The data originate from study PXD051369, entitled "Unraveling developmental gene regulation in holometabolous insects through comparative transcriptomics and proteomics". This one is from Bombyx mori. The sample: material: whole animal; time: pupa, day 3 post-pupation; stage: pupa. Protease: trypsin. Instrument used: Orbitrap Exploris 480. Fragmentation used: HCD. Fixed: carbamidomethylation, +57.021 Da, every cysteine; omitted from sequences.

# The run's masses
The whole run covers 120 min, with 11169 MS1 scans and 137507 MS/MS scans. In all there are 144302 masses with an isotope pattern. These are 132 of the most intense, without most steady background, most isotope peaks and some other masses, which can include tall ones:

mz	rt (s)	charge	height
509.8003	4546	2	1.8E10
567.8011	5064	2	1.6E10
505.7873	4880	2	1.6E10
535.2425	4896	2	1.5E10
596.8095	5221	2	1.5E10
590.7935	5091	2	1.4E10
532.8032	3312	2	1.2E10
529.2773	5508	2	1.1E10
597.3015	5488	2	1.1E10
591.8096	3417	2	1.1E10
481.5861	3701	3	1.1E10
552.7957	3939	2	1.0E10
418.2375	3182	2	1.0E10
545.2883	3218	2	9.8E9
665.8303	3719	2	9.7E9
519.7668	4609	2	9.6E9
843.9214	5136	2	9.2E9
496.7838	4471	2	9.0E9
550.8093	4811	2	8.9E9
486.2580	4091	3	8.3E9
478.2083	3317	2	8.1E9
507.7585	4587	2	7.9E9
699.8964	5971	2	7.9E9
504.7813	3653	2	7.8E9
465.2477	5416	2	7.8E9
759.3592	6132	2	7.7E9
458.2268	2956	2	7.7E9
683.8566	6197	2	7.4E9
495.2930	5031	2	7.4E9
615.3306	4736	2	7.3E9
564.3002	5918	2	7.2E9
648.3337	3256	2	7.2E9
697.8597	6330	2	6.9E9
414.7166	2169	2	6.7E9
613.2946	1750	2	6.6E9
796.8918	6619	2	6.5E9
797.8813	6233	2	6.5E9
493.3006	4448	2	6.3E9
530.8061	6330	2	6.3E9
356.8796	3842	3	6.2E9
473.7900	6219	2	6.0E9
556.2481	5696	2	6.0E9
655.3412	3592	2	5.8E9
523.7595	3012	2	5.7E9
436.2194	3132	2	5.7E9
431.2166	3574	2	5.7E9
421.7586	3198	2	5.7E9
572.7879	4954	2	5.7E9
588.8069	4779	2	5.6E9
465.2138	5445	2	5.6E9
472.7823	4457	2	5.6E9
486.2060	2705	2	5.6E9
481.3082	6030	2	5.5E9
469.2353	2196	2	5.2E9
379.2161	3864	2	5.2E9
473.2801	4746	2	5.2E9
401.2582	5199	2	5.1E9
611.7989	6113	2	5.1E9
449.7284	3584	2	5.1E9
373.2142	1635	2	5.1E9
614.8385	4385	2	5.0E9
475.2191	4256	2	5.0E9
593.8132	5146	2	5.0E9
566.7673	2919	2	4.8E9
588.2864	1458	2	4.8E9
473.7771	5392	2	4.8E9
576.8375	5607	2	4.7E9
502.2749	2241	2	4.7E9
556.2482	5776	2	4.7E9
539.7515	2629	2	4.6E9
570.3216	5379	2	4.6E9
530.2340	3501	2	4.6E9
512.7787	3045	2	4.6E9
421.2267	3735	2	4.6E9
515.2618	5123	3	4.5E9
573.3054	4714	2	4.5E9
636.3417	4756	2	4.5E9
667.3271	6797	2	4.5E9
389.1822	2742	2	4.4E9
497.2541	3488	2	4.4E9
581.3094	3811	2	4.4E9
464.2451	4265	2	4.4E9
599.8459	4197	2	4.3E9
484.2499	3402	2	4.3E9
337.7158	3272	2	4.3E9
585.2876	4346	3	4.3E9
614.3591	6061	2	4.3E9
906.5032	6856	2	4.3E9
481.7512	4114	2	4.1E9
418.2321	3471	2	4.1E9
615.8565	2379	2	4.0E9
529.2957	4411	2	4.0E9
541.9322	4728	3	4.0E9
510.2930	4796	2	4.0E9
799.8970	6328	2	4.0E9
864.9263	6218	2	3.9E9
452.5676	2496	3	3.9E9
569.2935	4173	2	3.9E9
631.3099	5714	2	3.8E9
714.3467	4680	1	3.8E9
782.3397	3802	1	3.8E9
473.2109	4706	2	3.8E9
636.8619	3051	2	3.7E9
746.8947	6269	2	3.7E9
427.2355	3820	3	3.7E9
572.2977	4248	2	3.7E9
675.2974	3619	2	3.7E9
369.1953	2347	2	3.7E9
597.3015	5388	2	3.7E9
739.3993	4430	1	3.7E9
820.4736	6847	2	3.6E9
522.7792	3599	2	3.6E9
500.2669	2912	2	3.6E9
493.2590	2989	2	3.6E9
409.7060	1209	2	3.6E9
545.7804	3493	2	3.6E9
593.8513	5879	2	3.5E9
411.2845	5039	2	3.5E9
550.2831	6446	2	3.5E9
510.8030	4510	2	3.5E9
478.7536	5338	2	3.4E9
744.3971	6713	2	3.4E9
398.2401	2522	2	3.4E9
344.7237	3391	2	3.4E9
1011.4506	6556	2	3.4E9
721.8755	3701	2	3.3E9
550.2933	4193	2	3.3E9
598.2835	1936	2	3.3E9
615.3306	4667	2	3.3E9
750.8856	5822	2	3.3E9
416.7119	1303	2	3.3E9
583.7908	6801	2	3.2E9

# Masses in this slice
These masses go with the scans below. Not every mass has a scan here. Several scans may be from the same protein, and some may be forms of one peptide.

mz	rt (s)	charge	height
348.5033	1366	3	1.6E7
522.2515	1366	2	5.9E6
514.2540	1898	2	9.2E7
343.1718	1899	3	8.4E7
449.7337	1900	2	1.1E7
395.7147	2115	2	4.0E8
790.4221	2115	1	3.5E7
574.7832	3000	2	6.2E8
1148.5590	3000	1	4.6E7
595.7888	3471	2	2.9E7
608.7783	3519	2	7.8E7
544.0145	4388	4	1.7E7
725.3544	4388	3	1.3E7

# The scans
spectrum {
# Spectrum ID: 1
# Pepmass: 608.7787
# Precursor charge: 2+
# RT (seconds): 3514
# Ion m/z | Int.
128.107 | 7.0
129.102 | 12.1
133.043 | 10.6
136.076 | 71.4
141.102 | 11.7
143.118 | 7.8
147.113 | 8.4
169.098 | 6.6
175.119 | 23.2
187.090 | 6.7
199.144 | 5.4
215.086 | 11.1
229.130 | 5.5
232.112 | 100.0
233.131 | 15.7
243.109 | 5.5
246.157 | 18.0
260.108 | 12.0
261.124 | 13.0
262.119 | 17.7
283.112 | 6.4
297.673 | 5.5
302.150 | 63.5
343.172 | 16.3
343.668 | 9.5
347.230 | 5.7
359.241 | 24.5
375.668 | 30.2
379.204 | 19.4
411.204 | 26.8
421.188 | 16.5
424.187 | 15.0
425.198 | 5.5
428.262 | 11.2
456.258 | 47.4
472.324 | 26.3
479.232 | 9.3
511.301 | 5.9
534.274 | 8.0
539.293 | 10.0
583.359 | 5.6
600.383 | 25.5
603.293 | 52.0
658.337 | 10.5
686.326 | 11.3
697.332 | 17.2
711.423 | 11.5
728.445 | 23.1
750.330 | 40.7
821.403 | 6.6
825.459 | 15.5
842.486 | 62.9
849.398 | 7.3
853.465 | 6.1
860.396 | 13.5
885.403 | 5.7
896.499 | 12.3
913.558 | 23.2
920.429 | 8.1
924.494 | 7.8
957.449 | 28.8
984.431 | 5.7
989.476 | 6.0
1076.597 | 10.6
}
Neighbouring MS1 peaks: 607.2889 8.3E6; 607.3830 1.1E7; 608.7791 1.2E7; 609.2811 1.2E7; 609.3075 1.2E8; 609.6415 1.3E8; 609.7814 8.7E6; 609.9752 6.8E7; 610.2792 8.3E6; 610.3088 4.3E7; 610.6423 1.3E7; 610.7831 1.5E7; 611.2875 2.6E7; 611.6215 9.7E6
Peak assignments: y1 147.113; y3 421.188; y4 534.274; y5 697.332; y6 860.396; y7 957.449; y7++ 479.232; b2 260.108; y1-H2O 129.102; a1 133.043; a2 232.112; PYY internal 424.187; Imm-Y 136.076
Top hit: CVPYYLCNK (confident, 99%)
Looks chimeric with: RGEIM(ox)M(ox)YANQQLLAR [z=3] - y1 175.119; y2 246.157; b3 343.172; y3 359.241; b4 456.258; y4 472.324; y5 600.383; b5 603.293; y6 728.445; b6 750.330; y7 842.486; b8 984.431

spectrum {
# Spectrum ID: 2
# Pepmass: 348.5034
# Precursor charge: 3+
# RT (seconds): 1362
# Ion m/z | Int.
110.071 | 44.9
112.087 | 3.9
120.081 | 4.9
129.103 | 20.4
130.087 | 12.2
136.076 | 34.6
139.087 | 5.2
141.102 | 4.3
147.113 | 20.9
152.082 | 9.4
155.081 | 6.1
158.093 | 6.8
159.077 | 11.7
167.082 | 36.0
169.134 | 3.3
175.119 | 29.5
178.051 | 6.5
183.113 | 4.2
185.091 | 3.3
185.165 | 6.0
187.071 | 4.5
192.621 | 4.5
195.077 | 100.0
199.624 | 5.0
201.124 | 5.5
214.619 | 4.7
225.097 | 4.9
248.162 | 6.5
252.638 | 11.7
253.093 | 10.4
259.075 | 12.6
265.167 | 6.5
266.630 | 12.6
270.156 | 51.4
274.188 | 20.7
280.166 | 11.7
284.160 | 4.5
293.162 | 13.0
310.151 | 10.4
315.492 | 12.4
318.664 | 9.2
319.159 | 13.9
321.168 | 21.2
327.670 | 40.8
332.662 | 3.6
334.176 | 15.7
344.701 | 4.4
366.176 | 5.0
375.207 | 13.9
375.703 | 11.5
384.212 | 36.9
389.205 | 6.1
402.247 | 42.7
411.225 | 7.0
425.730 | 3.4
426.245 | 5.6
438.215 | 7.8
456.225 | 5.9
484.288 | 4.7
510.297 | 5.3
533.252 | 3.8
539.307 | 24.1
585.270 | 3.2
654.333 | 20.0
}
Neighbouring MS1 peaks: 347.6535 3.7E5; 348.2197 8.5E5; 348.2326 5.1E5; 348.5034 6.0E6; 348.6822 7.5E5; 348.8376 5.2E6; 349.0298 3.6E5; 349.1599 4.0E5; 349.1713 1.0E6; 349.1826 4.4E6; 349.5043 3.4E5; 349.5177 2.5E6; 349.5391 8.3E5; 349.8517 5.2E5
Peak assignments: y1 175.119; y2 274.188; y3 402.247; y4 539.307; y4++ 270.156; y5 654.333; y5++ 327.670; y6++ 384.212; y1-NH3 158.093; y5-H2O++ 318.664; y5-NH3++ 319.159; y6-H2O++ 375.207; y6-NH3++ 375.703; b2-H2O 259.075; DH-CO internal 225.097; DH internal 253.093; LDH internal 366.176; Imm-H 110.071; Imm-R-NH3 112.087
Top hit: EM(ox)LDHQVR (confident, 99%)

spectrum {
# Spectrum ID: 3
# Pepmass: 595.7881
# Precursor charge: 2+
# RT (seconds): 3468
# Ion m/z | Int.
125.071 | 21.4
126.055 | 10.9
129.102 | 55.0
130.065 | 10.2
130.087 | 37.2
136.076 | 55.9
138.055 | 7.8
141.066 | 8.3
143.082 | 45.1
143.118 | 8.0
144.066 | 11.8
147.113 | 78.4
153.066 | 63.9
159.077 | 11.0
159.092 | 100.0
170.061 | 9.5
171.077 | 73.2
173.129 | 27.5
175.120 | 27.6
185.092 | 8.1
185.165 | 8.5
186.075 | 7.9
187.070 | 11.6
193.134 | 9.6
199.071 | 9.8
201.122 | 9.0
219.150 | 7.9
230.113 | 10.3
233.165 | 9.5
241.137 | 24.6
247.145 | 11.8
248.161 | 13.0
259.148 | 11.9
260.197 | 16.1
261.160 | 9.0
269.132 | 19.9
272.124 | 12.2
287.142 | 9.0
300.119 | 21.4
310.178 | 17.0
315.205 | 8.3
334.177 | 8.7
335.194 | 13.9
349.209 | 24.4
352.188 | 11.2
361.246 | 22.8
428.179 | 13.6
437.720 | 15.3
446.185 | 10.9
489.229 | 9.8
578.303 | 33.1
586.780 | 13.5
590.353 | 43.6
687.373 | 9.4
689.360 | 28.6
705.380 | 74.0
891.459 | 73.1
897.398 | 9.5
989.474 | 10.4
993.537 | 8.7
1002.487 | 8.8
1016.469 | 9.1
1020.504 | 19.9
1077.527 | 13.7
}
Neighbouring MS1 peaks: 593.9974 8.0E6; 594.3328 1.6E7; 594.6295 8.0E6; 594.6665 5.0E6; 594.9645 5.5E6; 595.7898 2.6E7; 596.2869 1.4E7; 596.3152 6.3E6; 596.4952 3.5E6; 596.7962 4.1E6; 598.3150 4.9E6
Peak assignments: y1 147.113; y2 260.197; y3 361.246; y5 590.353; y6 705.380; y7 891.459; y8 1020.504; y9 1077.527; b2 171.077; b3 300.119; y1-H2O 129.102; y1-NH3 130.087; y6-H2O 687.373; y7-NH3++ 437.720; y8-H2O 1002.487; b2-H2O 153.066; a2 143.082; a3 272.124; prec-H2O++ 586.780; GE-CO internal 159.077; GE internal 187.070; TQ internal 230.113; Imm-W 159.092
Top hit: (ac)-AGEWDTQTIK (fairly confident, 85%) or anything else (doubtful, 15%)

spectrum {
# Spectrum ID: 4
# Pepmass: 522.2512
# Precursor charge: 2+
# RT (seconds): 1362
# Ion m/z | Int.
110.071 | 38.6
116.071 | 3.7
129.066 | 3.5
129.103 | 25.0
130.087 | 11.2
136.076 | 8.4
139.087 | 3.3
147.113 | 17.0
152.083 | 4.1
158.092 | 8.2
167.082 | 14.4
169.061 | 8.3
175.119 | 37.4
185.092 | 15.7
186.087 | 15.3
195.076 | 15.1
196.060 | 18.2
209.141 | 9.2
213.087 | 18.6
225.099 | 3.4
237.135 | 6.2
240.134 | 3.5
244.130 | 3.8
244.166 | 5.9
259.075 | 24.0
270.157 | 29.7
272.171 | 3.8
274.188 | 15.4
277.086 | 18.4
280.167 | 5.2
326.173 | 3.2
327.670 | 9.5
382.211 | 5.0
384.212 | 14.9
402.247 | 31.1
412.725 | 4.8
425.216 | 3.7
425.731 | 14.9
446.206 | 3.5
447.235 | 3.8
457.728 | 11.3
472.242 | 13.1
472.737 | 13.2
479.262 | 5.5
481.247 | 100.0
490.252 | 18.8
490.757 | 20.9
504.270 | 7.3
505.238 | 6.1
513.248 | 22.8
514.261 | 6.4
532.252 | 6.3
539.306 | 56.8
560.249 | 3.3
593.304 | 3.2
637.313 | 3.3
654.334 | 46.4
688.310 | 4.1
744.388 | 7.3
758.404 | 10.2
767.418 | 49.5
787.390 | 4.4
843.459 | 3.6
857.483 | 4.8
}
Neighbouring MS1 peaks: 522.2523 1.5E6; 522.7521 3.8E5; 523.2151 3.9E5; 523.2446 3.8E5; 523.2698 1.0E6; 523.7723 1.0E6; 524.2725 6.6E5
The same neutral mass as scan 2, in a different charge state and at about the same time. The peaks in common include that scan's y1, y2, y3, y4, y4++, y5, y5++ and y6++.
Peak assignments: y1 175.119; y2 274.188; y3 402.247; y4 539.306; y4++ 270.157; y5 654.334; y5++ 327.670; y6 767.418; y6++ 384.212; y7++ 457.728; b2 277.086; y1-NH3 158.092; y5-NH3 637.313; y7-CH4SO++ 425.731; b2-CH4SO 213.087; b2-H2O 259.075; b3-CH4SO 326.173; prec-CH4SO++ 490.252; prec-H2O++ 513.248; Imm-H 110.071; prec-CH4SO++ isotope 490.757
Top hit: EM(ox)LDHQVR (confident, 99%)

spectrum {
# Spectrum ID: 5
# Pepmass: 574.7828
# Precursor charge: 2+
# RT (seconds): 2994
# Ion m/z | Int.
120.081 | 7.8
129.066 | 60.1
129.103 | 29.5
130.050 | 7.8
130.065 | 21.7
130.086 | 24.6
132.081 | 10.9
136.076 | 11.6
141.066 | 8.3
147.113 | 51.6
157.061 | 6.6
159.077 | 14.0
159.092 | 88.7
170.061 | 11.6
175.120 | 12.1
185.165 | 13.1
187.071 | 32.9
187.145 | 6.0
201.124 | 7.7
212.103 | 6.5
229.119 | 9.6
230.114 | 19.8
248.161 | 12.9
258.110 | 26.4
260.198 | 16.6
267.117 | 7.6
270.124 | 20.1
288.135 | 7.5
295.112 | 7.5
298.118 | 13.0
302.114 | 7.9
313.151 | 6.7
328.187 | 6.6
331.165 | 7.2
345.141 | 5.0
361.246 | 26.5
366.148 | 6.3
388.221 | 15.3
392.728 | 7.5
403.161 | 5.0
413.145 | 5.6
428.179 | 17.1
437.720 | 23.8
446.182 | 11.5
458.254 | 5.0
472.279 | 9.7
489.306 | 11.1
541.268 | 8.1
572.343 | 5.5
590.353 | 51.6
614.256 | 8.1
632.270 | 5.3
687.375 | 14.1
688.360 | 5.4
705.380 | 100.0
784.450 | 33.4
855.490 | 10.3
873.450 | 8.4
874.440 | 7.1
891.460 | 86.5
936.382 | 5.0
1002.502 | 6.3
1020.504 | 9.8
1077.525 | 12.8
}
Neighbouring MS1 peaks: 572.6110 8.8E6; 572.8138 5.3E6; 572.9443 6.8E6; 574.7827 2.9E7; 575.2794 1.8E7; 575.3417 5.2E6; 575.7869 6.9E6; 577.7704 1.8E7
Compared with scan 3, the neutral mass is about 42.01 Da lighter. Recurring here: scan 3's y1, y2, y3, y5, y6, y7, y8 and y9. Shifted by that mass: that scan's b2 to 129.066, b3 to 258.110.
Peak assignments: y1 147.113; y2 260.198; y3 361.246; y4 489.306; y5 590.353; y6 705.380; y7 891.460; y8 1020.504; y9 1077.525; b2 129.066; b3 258.110; y1-H2O 129.103; y1-NH3 130.086; y4-NH3 472.279; y5-H2O 572.343; y6-H2O 687.375; y6-NH3 688.360; y7-H2O 873.450; y7-NH3 874.440; y7-NH3++ 437.720; a3 230.114; GE-CO internal 159.077; GE internal 187.071; WD internal 302.114; TQT-H2O internal 313.151; TQT internal 331.165; DTQ internal 345.141; WDT internal 403.161; Imm-W 159.092
Top hit: AGEWDTQTIK (confident, 99%)

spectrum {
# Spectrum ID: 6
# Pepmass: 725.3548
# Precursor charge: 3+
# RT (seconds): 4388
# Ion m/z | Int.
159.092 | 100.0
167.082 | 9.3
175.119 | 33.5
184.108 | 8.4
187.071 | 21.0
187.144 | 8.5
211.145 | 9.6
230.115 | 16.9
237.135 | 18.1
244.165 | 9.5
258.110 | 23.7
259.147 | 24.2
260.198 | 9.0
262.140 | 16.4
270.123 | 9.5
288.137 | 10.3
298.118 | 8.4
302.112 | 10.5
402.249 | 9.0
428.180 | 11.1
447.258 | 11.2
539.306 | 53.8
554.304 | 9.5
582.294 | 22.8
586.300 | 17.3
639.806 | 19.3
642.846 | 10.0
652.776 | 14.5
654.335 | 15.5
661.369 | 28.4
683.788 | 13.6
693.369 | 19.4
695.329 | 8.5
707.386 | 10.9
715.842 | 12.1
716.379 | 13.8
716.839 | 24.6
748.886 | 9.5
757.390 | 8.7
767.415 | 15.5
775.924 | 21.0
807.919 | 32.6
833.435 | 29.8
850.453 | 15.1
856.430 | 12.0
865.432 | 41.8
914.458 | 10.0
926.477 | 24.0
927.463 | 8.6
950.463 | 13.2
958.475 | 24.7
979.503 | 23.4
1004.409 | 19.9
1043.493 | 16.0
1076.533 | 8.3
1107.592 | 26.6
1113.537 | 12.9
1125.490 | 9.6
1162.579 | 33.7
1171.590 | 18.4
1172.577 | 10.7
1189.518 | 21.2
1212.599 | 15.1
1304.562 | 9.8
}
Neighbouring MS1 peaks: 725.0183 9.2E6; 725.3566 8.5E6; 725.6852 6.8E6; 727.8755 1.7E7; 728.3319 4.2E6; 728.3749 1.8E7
Peak assignments: y1 175.119; y3 402.249; y4 539.306; y5 654.335; y6 767.415; y7 914.458; y8 1043.493; y9 1171.590; y9++ 586.300; y10++ 642.846; y11++ 693.369; y12++ 757.390; y13++ 807.919; y14++ 865.432; y15++ 958.475; b3 258.110; y7-CH4SO 850.453; y8-CH4SO 979.503; y9-CH4SO 1107.592; y9-CH4SO++ 554.304; y11-CH4SO++ 661.369; y12-NH3++ 748.886; y13-CH4SO++ 775.924; y14-CH4SO++ 833.435; y14-H2O++ 856.430; y15-CH4SO++ 926.477; b10-NH3 1113.537; a3 230.115; GE internal 187.071; WD internal 302.112; Imm-W 159.092
Top hit: AGEWDTQTIKEM(ox)LDHQVR via the M+1 peak (confident, 99%)

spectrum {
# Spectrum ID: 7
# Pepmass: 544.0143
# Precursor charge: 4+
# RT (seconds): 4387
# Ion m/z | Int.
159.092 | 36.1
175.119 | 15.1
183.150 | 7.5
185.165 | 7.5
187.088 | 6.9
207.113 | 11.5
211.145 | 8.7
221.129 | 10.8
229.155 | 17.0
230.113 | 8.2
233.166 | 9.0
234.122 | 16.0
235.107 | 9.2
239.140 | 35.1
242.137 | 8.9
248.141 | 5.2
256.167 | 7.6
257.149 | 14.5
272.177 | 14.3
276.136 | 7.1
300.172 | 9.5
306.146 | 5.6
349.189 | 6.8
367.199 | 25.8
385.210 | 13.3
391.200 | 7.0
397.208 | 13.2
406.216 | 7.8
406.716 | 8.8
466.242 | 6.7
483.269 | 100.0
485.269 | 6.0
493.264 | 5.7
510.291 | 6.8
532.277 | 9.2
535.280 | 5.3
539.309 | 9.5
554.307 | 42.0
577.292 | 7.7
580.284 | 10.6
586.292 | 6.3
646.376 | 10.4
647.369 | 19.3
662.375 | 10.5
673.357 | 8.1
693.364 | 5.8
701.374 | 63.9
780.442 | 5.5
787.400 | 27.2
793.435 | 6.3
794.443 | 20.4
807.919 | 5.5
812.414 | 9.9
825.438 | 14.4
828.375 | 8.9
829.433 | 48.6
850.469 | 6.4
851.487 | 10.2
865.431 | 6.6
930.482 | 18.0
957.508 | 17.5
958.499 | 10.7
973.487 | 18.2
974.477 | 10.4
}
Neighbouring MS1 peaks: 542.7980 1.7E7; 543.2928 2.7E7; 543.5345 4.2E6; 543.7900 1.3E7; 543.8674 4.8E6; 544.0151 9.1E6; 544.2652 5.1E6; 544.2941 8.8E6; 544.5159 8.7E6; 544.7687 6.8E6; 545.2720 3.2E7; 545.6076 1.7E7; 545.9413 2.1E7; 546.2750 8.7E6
Peak assignments: y1 175.119; y4 539.309; y9++ 586.292; y9+++ 391.200; y11++ 693.364; y13++ 807.919; y14++ 865.431; y14+++ 577.292; a3 230.113; Imm-W 159.092
Top hit: AGEWDTQTIKEM(ox)LDHQVR (fairly confident, 90%)

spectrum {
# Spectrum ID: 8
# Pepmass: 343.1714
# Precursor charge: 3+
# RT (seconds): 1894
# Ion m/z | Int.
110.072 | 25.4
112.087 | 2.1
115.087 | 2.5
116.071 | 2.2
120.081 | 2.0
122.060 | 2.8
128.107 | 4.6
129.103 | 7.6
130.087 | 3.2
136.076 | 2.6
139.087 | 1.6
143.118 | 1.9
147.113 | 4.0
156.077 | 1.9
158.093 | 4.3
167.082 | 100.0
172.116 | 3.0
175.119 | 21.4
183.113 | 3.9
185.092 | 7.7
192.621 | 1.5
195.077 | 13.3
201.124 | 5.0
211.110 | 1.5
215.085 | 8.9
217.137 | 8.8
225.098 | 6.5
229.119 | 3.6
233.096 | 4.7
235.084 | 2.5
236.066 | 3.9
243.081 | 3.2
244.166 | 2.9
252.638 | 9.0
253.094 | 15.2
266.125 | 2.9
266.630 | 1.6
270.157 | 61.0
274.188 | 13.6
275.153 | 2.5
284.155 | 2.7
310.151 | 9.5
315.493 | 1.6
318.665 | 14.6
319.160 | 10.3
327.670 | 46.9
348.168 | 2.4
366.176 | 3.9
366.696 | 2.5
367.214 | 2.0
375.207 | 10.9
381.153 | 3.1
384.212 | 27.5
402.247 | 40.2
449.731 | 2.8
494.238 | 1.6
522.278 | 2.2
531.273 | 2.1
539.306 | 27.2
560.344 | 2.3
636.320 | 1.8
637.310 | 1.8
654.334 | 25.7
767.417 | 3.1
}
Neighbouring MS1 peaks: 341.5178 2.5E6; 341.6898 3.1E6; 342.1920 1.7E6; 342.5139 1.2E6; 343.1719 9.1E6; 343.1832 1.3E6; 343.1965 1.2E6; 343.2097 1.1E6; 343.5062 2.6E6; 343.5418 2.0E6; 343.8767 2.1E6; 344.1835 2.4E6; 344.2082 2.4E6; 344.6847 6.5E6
Against scan 4, the neutral mass is about 16.00 Da lighter. Recurring here: scan 4's y2, y3, y4, y4++, y5, y5++, y6 and y6++. Moved by the same mass, divided by the ion's charge: scan 4's y7++ to 449.731.
Peak assignments: y1 175.119; y2 274.188; y3 402.247; y4 539.306; y4++ 270.157; y5 654.334; y5++ 327.670; y6 767.417; y6++ 384.212; y7++ 449.731; y1-NH3 158.093; y4-NH3 522.278; y5-H2O 636.320; y5-NH3 637.310; y5-H2O++ 318.665; y5-NH3++ 319.160; y6-H2O++ 375.207; b2-H2O 243.081; a2 233.096; LD-CO internal 201.124; DH-CO internal 225.098; LD internal 229.119; DH internal 253.094; HQ internal 266.125; LDH internal 366.176; DHQ internal 381.153; LDHQ internal 494.238; Imm-H 110.072; Imm-R-NH3 112.087
Top hit: EMLDHQVR (confident, 99%)

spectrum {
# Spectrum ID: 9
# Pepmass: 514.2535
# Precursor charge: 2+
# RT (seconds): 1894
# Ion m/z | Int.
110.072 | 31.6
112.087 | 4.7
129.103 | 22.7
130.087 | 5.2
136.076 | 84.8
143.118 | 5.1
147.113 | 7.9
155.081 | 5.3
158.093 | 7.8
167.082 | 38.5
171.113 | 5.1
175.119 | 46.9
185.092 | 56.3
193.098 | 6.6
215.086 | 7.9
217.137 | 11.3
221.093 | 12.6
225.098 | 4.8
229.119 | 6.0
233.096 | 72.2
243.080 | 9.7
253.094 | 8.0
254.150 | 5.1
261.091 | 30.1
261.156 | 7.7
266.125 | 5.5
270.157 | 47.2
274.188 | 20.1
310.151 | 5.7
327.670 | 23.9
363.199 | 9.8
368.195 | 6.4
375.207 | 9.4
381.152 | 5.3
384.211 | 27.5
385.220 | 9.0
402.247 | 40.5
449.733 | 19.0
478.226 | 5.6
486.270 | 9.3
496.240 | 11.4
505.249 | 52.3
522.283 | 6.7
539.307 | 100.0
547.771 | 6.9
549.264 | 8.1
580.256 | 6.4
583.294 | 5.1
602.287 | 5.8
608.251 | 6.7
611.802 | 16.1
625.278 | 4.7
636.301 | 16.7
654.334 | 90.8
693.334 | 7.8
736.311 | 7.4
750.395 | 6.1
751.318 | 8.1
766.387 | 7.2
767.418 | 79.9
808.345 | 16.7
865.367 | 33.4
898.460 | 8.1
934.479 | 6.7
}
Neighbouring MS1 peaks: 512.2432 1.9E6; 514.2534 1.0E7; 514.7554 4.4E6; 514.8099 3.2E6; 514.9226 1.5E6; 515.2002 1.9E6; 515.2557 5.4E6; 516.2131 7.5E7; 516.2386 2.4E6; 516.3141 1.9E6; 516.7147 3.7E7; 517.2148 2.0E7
The same neutral mass as scan 8, in a different charge state and at about the same time. The peaks in common include scan 8's y3, y4, y4++, y5, y5++, y6, y6++ and y7++.
Peak assignments: y1 175.119; y2 274.188; y3 402.247; y4 539.307; y4++ 270.157; y5 654.334; y5++ 327.670; y6 767.418; y6++ 384.211; y7 898.460; y7++ 449.733; b2 261.091; y1-NH3 158.093; y3-NH3 385.220; y4-NH3 522.283; y6-NH3 750.395; y6-H2O++ 375.207; b2-H2O 243.080; b5-H2O 608.251; b6-H2O 736.311; a2 233.096; prec-H2O++ 505.249; DH-CO internal 225.098; LD internal 229.119; DH internal 253.094; HQ internal 266.125; DHQ internal 381.152; Imm-H 110.072; Imm-R-NH3 112.087
Top hit: EMLDHQVR (confident, 99%)

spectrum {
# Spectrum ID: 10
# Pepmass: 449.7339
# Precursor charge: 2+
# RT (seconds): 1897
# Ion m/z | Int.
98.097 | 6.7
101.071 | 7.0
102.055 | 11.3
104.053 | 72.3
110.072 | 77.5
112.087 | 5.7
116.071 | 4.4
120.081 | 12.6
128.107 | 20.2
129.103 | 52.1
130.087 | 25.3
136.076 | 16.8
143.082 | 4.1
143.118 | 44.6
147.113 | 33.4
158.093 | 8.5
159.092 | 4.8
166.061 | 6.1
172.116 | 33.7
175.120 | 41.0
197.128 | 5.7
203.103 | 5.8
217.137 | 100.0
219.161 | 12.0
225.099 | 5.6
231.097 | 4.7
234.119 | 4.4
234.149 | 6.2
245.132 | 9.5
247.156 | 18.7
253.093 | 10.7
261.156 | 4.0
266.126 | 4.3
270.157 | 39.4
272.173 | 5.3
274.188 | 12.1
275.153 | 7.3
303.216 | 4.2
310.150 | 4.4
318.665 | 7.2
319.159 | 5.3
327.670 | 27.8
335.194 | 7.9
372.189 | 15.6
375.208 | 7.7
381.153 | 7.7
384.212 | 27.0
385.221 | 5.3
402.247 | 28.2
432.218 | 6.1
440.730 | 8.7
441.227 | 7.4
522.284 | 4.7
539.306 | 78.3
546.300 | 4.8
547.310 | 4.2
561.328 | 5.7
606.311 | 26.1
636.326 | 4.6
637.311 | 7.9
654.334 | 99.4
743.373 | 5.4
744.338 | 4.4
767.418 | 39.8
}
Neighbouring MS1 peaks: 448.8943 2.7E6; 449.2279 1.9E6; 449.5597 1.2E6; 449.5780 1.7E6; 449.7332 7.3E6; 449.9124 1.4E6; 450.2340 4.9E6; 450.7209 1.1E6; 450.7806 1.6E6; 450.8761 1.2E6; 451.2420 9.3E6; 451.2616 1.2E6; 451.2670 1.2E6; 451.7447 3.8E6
Relative to scan 8, the neutral mass is about 129.04 Da lighter. The two peak together, so the shorter may have broken off the longer in the ion source. Recurring here: scan 8's y2, y3, y4, y4++, y5, y5++, y6 and y6++.
Peak assignments: y1 175.120; y2 274.188; y3 402.247; y4 539.306; y4++ 270.157; y5 654.334; y5++ 327.670; y6 767.418; y6++ 384.212; b2 245.132; y1-NH3 158.093; y3-NH3 385.221; y4-NH3 522.284; y5-H2O 636.326; y5-NH3 637.311; y5-H2O++ 318.665; y5-NH3++ 319.159; y6-H2O++ 375.208; a2 217.137; prec-H2O++ 440.730; DH-CO internal 225.099; DH internal 253.093; HQ internal 266.126; DHQ internal 381.153; Imm-Q 101.071; Imm-M 104.053; Imm-H 110.072; Imm-R-NH3 112.087
Top hit: MLDHQVR (confident, 99%)

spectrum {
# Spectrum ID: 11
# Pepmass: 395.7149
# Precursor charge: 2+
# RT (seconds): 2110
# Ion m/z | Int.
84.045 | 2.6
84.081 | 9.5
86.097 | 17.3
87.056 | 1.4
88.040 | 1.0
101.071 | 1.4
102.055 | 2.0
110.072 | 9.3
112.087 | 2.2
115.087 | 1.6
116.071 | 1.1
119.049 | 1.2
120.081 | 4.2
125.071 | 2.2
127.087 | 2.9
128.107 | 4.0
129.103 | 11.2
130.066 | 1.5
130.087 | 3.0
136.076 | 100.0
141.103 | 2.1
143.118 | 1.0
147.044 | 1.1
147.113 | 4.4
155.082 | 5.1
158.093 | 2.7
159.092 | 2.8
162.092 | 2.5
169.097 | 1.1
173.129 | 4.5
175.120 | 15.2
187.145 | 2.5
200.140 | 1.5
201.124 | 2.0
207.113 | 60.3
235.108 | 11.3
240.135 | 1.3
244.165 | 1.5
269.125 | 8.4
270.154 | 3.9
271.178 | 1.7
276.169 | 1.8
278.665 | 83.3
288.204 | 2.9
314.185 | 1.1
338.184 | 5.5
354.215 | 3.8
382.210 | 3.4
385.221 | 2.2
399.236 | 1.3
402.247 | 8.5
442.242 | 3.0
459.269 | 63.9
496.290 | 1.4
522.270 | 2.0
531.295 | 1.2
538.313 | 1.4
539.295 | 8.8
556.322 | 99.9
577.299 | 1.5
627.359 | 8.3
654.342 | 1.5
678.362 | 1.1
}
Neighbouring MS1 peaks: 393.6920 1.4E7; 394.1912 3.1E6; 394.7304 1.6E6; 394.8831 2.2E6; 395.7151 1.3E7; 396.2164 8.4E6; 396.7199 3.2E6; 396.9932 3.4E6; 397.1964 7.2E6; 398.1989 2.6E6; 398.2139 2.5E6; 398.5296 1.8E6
Peak assignments: y1 175.120; y2 288.204; y3 402.247; y4 459.269; y5 556.322; y5++ 278.665; y6 627.359; y6++ 314.185; b2 235.108; y1-NH3 158.093; y2-NH3 271.178; y3-NH3 385.221; y4-NH3 442.242; y5-NH3 539.295; y5-NH3++ 270.154; a2 207.113; PG-CO internal 127.087; AP-CO internal 141.103; PG internal 155.082; AP internal 169.097; PGN internal 269.125; PGNL internal 382.210; Imm-L/I 86.097; Imm-N 87.056; Imm-R-NH3 112.087; Imm-Y 136.076
Top hit: YAPGNLR (confident, 99%)

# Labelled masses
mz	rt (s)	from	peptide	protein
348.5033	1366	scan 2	EM(ox)LDHQVR	Phenoloxidase-activating factor 2 (Q1HPQ5)
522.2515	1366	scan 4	EM(ox)LDHQVR	Phenoloxidase-activating factor 2 (Q1HPQ5)
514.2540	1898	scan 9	EMLDHQVR	Phenoloxidase-activating factor 2 (Q1HPQ5)
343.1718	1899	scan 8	EMLDHQVR	Phenoloxidase-activating factor 2 (Q1HPQ5)
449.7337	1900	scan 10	MLDHQVR	Phenoloxidase-activating factor 2 (Q1HPQ5)
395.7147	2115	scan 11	YAPGNLR	Phenoloxidase-activating factor 2 (Q1HPQ5)
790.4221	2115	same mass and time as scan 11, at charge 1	YAPGNLR	Phenoloxidase-activating factor 2 (Q1HPQ5)
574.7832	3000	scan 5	AGEWDTQTIK	Phenoloxidase-activating factor 2 (Q1HPQ5)
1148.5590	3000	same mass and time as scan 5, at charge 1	AGEWDTQTIK	Phenoloxidase-activating factor 2 (Q1HPQ5)
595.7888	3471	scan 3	(ac)-AGEWDTQTIK	Phenoloxidase-activating factor 2 (Q1HPQ5)
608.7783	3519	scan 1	CVPYYLCNK	Phenoloxidase-activating factor 2 (Q1HPQ5)
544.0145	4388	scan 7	AGEWDTQTIKEM(ox)LDHQVR	Phenoloxidase-activating factor 2 (Q1HPQ5)
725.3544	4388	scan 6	AGEWDTQTIKEM(ox)LDHQVR via the M+1 peak	Phenoloxidase-activating factor 2 (Q1HPQ5)

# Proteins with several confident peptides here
- Scans 1, 2, 3, 4, 5, 6, 7, 8, 9, 10 and 11: 6 peptides of Phenoloxidase-activating factor 2 (733001, Q1HPQ5). These scans cover residues 67-75, 192-198 and 201-218 of its 399 residues.